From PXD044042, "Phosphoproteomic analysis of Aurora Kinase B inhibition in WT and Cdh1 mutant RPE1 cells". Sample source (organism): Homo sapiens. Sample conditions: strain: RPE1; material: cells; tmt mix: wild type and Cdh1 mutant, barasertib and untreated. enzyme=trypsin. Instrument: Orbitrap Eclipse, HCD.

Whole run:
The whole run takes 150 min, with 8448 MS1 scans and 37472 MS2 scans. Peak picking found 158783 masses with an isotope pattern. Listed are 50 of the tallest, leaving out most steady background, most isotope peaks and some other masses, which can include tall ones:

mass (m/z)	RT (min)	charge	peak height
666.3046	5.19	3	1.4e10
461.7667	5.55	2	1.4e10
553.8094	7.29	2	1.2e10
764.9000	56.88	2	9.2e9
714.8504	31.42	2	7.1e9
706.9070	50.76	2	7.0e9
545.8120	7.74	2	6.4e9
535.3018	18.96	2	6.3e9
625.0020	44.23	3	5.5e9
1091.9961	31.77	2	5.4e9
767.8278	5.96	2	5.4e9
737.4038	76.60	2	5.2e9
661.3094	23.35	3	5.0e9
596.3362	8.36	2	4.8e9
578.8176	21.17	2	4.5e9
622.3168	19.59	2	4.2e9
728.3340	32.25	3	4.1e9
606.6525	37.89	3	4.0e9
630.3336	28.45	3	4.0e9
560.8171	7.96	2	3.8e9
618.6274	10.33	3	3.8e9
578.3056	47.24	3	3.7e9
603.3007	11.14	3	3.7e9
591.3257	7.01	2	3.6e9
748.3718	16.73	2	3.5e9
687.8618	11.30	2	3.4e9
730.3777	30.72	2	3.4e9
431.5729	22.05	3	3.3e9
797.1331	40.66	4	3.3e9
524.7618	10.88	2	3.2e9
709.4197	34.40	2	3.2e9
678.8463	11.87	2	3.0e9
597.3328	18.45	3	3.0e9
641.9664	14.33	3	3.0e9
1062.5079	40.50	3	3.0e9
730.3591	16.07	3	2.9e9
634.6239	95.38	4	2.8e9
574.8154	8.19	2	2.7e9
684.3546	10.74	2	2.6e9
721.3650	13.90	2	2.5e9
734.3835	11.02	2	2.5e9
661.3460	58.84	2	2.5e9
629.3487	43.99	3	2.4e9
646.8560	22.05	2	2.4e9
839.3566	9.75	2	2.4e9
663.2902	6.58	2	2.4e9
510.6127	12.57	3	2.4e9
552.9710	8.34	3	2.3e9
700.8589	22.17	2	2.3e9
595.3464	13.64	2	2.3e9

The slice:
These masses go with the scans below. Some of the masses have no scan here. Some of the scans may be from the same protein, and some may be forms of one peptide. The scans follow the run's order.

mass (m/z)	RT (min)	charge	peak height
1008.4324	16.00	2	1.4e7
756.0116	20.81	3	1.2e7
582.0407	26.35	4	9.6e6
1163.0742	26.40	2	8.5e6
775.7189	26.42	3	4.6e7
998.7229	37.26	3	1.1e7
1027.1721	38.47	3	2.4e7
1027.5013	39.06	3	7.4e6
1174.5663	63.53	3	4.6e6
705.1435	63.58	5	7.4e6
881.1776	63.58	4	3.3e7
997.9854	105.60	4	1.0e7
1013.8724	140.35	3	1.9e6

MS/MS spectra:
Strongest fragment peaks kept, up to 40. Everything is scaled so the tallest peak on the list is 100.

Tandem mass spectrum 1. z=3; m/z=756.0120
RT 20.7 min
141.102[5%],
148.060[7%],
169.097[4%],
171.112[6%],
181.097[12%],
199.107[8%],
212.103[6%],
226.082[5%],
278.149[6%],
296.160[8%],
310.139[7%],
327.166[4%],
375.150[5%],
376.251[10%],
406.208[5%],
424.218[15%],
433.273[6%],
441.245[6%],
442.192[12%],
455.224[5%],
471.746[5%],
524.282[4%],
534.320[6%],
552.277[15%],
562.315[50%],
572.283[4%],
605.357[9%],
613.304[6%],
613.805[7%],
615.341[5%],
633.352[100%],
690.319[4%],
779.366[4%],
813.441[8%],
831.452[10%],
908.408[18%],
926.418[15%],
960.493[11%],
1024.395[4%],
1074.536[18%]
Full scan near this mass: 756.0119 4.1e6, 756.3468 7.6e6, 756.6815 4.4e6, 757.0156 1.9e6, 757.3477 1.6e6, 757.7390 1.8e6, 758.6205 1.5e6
Candidate: (tmtpro)-AGEAPTENPAPPTQQS(ph)SAE
Confidence in the match: 0.45
Other candidates: (tmtpro)-AGEAPTENPAPPTQQSS(ph)AE (prob. 0.40); (tmtpro)-AGEAPTENPAPPT(ph)QQSSAE (prob. 0.10)
The peaks do not settle the modification site.
Annotation (first sequence): 148.06 (y1) | 1024.40 (y9) | 376.25 (b1) | 433.27 (b2) | 562.32 (b3) | 633.35 (b4) | 831.45 (b6) | 960.49 (b7) | 1074.54 (b8) | 375.15 (y4-H3PO4) | 926.42 (y9-H3PO4) | 615.34 (b4-H2O) | 813.44 (b6-H2O) | 534.32 (a3) | 605.36 (a4) | 141.10 (int. AP-CO) | 169.10 (int. AP) | 171.11 (int. PT-CO) | 181.10 (int. PT-H2O) | 199.11 (int. PT) | 212.10 (int. NP) | 278.15 (int. PPT-H2O) | 296.16 (int. PPT) | 327.17 (int. PTQ) | 424.22 (int. PPTQ) | 442.19 (int. PTEN) | 455.22 (int. PTQQ) | 552.28 (int. PPTQQ)

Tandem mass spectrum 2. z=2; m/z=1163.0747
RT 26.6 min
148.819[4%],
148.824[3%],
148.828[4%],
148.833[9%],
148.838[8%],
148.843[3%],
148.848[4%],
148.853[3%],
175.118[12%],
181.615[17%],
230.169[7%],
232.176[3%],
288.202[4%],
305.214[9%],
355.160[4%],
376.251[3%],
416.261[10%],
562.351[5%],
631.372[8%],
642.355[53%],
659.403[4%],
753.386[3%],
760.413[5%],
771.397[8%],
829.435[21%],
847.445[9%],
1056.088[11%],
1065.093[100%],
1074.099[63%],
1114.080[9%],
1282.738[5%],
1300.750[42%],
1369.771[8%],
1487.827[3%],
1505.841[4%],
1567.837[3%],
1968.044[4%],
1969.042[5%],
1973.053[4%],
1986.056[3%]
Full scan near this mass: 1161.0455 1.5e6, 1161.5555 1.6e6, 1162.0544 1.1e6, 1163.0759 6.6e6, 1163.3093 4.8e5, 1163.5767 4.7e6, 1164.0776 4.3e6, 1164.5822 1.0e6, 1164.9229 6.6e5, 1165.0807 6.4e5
Candidate: (ac)-SK(tmtpro)S(ph)ES(ph)PK(tmtpro)EPEQLR
Confidence in the match: 0.95
Annotation: 175.12 (y1) | 288.20 (y2) | 416.26 (y3) | 642.36 (y5) | 771.40 (y6) | 1300.75 (y8) | 562.35 (b2) | 753.39 (y6-H2O) | 1282.74 (y8-H2O) | 1369.77 (y9-H3PO4) | 631.37 (b3-H3PO4) | 760.41 (b4-H3PO4) | 1114.08 (precursor-H3PO4^2) | 355.16 (int. PEQ) | 659.40 (int. PK(tmtpro)E) | 305.21 (cleaved tag)

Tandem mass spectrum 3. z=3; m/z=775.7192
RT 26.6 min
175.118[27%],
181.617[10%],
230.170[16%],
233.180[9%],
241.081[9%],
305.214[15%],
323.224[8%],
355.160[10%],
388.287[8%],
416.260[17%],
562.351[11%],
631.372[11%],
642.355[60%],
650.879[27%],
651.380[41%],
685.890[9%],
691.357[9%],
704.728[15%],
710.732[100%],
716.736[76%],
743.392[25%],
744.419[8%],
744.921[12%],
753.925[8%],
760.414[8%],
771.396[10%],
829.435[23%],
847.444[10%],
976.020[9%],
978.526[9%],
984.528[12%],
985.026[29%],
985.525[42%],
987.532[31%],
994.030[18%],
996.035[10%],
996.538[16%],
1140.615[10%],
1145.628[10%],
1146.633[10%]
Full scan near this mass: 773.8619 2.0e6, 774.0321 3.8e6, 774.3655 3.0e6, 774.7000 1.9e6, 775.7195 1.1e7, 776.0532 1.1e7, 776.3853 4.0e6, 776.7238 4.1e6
Same neutral mass as scan 2, in a different charge state and at about the same time. Recurring here: that scan's b2, y1, y3, y5 and y6.
Candidate: (ac)-SK(tmtpro)S(ph)ES(ph)PK(tmtpro)EPEQLR
Confidence in the match: 0.95
Other candidates: (ac)-S(ph)K(tmtpro)SES(ph)PK(tmtpro)EPEQLR (prob. 0.05)
The peaks do not settle the modification site.
Annotation (first sequence): 175.12 (y1) | 416.26 (y3) | 642.36 (y5) | 771.40 (y6) | 650.88 (y8^2) | 562.35 (b2) | 631.37 (b3-H3PO4) | 760.41 (b4-H3PO4) | 355.16 (int. PEQ) | 305.21 (cleaved tag) | 651.38 (y8^2+i)

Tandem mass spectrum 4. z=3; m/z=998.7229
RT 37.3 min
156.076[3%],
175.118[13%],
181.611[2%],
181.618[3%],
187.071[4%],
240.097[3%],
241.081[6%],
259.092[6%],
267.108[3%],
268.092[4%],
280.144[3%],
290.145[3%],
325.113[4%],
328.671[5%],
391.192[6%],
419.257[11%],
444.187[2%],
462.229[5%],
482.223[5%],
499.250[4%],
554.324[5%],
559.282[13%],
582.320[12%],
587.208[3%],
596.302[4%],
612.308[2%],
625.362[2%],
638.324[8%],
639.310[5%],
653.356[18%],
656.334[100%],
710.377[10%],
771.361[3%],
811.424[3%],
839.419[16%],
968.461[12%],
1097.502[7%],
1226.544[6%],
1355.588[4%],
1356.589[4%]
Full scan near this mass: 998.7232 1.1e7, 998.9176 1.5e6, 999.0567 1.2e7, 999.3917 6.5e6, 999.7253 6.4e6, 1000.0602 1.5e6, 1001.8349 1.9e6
Candidate: (tmtpro)-NYAGEEEEEGS(ph)GSS(ph)EGFDPPATDR
Confidence in the match: 0.35
Other candidates: (tmtpro)-NYAGEEEEEGSGS(ph)S(ph)EGFDPPATDR (prob. 0.35); (tmtpro)-NYAGEEEEEGS(ph)GS(ph)SEGFDPPATDR (prob. 0.30)
The peaks do not settle the modification site.
Annotation (first sequence): 175.12 (y1) | 290.15 (y2) | 391.19 (y3) | 462.23 (y4) | 559.28 (y5) | 280.14 (y5^2) | 656.33 (y6) | 328.67 (y6^2) | 771.36 (y7) | 419.26 (b1) | 582.32 (b2) | 653.36 (b3) | 710.38 (b4) | 839.42 (b5) | 968.46 (b6) | 1097.50 (b7) | 1226.54 (b8) | 1355.59 (b9) | 638.32 (y6-H2O) | 639.31 (y6-NH3) | 554.32 (a2) | 625.36 (a3) | 811.42 (a5) | 187.07 (int. GE) | 241.08 (int. EE-H2O) | 259.09 (int. EE) | 482.22 (int. PPATD) | 1356.59 (b9+i)

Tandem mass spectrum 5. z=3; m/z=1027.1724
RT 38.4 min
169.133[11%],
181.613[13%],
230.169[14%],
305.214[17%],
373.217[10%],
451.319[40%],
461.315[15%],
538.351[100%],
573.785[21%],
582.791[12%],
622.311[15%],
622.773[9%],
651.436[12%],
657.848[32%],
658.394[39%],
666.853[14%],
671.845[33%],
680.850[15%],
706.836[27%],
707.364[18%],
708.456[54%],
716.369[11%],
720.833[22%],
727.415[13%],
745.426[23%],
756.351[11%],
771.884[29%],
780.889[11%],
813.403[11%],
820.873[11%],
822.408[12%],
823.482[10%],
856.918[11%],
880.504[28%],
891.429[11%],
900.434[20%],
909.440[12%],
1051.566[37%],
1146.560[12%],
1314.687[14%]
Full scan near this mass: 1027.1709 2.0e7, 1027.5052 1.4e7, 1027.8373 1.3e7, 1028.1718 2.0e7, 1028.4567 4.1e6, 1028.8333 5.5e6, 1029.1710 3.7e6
Candidate: (tmtpro)-RQSS(ph)PSC(cam)GPVAETSSIGNGDGISK(tmtpro)
Confidence in the match: 0.60
Other candidates: (tmtpro)-RQS(ph)SPSC(cam)GPVAETSSIGNGDGISK(tmtpro) (prob. 0.35)
The peaks do not settle the modification site.
Annotation (first sequence): 451.32 (y1) | 538.35 (y2) | 651.44 (y3) | 708.46 (y4) | 823.48 (y5) | 880.50 (y6) | 1051.57 (y8) | 461.32 (b1) | 622.77 (b8^2) | 720.83 (b10^2) | 756.35 (b11^2) | 820.87 (b12^2) | 658.39 (b3-H2O) | 745.43 (b4-H3PO4) | 373.22 (b4-H3PO4^2) | 1146.56 (b8-H3PO4) | 573.79 (b8-H3PO4^2) | 622.31 (b9-H3PO4^2) | 671.85 (b10-H3PO4^2) | 707.36 (b11-H3PO4^2) | 771.88 (b12-H3PO4^2) | 822.41 (b13-H3PO4^2) | 909.44 (b15-H3PO4^2) | 305.21 (cleaved tag)

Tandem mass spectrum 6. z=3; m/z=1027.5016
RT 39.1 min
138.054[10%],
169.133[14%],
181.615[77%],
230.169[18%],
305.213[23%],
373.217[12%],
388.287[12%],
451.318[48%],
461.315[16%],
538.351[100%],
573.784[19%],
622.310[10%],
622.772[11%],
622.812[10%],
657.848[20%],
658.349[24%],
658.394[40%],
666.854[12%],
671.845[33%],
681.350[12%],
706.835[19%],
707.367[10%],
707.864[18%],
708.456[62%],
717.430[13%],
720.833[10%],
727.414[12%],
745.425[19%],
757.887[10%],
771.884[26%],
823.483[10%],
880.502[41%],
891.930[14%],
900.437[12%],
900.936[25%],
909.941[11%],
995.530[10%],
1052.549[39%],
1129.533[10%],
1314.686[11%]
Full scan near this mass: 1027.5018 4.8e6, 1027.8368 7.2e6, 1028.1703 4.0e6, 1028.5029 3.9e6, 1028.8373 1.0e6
Candidate: (tmtpro)-RQSS(ph)PSC(cam)GPVAETSSIGN(deam)GDGISK(tmtpro)
Confidence in the match: 0.90
Annotation: 451.32 (y1) | 538.35 (y2) | 708.46 (y4) | 823.48 (y5) | 880.50 (y6) | 995.53 (y7) | 1052.55 (y8) | 461.32 (b1) | 622.77 (b8^2) | 720.83 (b10^2) | 658.39 (b3-H2O) | 745.43 (b4-H3PO4) | 373.22 (b4-H3PO4^2) | 573.78 (b8-H3PO4^2) | 622.31 (b9-H3PO4^2) | 671.85 (b10-H3PO4^2) | 707.37 (b11-H3PO4^2) | 771.88 (b12-H3PO4^2) | 305.21 (cleaved tag) | 622.81 (b9-H3PO4^2+i)

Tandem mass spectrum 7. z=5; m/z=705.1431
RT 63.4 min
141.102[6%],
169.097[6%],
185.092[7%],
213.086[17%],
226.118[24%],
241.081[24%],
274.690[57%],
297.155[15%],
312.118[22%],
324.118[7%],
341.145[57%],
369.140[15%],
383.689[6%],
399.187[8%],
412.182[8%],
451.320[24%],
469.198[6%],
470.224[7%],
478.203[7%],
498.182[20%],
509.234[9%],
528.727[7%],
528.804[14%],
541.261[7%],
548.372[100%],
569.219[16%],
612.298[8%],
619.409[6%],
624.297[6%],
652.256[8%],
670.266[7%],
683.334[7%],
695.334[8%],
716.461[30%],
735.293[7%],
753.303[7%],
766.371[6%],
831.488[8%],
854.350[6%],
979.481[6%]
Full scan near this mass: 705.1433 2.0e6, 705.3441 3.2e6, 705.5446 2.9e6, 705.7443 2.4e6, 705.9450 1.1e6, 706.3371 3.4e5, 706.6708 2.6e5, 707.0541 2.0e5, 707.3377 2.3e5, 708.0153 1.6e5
Candidate: (ac)-S(ph)EAGEATTTTTTTLPQAPTEAAAAAPQDPAPK(tmtpro)
Confidence in the match: 0.90
Annotation: 451.32 (y1) | 548.37 (y2) | 274.69 (y2^2) | 619.41 (y3) | 716.46 (y4) | 831.49 (y5) | 528.80 (y7^2) | 241.08 (b2-H3PO4) | 312.12 (b3-H3PO4) | 369.14 (b4-H3PO4) | 498.18 (b5-H3PO4) | 569.22 (b6-H3PO4) | 670.27 (b7-H3PO4) | 141.10 (int. AP-CO) | 169.10 (int. AP) | 185.09 (int. DP-CO) | 213.09 (int. DP) | 226.12 (int. PQ) | 297.16 (int. PQA) | 341.15 (int. PQD) | 399.19 (int. APTE) | 412.18 (int. APQD) | 470.22 (int. PTEAA) | 509.23 (int. PQDPA) | 541.26 (int. PTEAAA) | 624.30 (int. PQAPTE)

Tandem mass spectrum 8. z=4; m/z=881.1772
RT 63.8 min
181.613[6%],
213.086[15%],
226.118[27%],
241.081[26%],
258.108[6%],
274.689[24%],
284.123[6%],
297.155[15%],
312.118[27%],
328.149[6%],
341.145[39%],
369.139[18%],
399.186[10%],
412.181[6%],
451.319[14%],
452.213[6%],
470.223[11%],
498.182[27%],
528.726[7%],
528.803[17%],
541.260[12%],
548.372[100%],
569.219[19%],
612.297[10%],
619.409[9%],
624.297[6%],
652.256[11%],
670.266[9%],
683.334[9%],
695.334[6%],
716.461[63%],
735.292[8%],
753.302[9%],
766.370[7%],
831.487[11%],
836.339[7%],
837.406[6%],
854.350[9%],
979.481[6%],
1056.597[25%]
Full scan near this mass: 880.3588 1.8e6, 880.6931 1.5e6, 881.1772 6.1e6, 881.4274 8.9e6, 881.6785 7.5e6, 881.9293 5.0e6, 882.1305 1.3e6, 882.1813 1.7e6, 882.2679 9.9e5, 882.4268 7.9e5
Same neutral mass as scan 7, at another charge and at about the same time. The peaks in common include that scan's y1, y2, y2^2, y3, y4, y5 and y7^2.
Candidate: (ac)-S(ph)EAGEATTTTTTTLPQAPTEAAAAAPQDPAPK(tmtpro)
Confidence in the match: 0.90
Annotation: 451.32 (y1) | 548.37 (y2) | 274.69 (y2^2) | 619.41 (y3) | 716.46 (y4) | 831.49 (y5) | 1056.60 (y7) | 528.80 (y7^2) | 241.08 (b2-H3PO4) | 312.12 (b3-H3PO4) | 369.14 (b4-H3PO4) | 498.18 (b5-H3PO4) | 569.22 (b6-H3PO4) | 670.27 (b7-H3PO4) | 213.09 (int. DP) | 226.12 (int. PQ) | 258.11 (int. EAG) | 284.12 (int. DPA) | 297.16 (int. PQA) | 328.15 (int. PTE) | 341.15 (int. PQD) | 399.19 (int. APTE) | 412.18 (int. APQD) | 470.22 (int. PTEAA) | 541.26 (int. PTEAAA) | 624.30 (int. PQAPTE)

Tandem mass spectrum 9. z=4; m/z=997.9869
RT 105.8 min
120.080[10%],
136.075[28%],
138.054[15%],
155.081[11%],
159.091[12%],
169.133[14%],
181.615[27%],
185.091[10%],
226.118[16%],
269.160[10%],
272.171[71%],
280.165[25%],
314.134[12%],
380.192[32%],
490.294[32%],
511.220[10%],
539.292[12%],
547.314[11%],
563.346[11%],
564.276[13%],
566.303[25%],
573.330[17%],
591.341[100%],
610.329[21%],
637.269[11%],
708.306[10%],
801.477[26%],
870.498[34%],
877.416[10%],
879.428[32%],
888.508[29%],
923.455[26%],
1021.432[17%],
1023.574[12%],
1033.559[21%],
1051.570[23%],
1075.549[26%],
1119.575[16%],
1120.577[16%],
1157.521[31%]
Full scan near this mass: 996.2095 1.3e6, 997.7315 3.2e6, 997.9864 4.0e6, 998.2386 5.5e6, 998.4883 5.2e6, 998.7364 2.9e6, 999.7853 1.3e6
Candidate: no peptide assigned

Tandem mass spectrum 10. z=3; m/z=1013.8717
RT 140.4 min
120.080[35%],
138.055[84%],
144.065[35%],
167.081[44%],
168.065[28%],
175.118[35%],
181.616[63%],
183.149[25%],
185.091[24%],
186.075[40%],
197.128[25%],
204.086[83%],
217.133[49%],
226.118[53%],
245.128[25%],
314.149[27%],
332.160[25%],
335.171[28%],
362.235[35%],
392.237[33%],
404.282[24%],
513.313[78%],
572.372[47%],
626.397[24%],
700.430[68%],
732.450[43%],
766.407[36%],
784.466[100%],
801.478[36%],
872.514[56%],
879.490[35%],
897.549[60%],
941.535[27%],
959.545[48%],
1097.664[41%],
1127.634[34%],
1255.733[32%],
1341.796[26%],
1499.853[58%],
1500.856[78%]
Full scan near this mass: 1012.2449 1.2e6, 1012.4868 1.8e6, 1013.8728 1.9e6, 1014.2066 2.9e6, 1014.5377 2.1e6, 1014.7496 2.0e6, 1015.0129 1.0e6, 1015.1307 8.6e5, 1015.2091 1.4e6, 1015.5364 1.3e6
Candidate: (tmtpro)-GPLQTASVS(ph)PSMPFSASLLGTLPIGAR
Confidence in the match: 0.95
Annotation: 175.12 (y1) | 513.31 (y5) | 626.40 (y6) | 784.47 (y8) | 897.55 (y9) | 1097.66 (y11) | 1255.73 (y13) | 1499.85 (y15) | 362.24 (b1) | 572.37 (b3) | 700.43 (b4) | 801.48 (b5) | 872.51 (b6) | 959.55 (b7) | 941.54 (b7-H2O) | 1127.63 (b9-H3PO4) | 167.08 (int. PS-H2O) | 185.09 (int. PS) | 217.13 (int. PF-CO) | 245.13 (int. PF) | 314.15 (int. PFS-H2O) | 332.16 (int. PFS) | 120.08 (F immonium) | 1500.86 (y15+i)

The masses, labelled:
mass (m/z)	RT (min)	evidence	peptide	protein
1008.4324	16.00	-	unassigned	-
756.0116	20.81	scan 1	(tmtpro)-AGEAPTENPAPPTQQS(ph)SAE (site uncertain)	YBX3
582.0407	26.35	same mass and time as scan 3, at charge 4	(ac)-SK(tmtpro)S(ph)ES(ph)PK(tmtpro)EPEQLR (site uncertain)	HNRNPA1 (or a close relative)
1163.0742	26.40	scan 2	(ac)-SK(tmtpro)S(ph)ES(ph)PK(tmtpro)EPEQLR	HNRNPA1 (or a close relative)
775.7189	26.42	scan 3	(ac)-SK(tmtpro)S(ph)ES(ph)PK(tmtpro)EPEQLR (site uncertain)	HNRNPA1 (or a close relative)
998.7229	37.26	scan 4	(tmtpro)-NYAGEEEEEGS(ph)GSS(ph)EGFDPPATDR (site uncertain)	YBX3
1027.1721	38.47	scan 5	(tmtpro)-RQSS(ph)PSC(cam)GPVAETSSIGNGDGISK(tmtpro) (site uncertain)	MAP4K5
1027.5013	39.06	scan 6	(tmtpro)-RQSS(ph)PSC(cam)GPVAETSSIGN(deam)GDGISK(tmtpro)	MAP4K5
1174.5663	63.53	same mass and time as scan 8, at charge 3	(ac)-S(ph)EAGEATTTTTTTLPQAPTEAAAAAPQDPAPK(tmtpro)	YBX3
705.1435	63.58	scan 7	(ac)-S(ph)EAGEATTTTTTTLPQAPTEAAAAAPQDPAPK(tmtpro)	YBX3
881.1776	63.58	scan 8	(ac)-S(ph)EAGEATTTTTTTLPQAPTEAAAAAPQDPAPK(tmtpro)	YBX3
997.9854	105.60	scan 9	unassigned	-
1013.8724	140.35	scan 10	(tmtpro)-GPLQTASVS(ph)PSMPFSASLLGTLPIGAR	ZC3H7A

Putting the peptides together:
- Scans 1, 4, 7 and 8: 3 peptides of Y-box-binding protein 3 (YBX3, P16989). These scans cover residues 2-33, 191-214 and 354-372 of its 372 residues.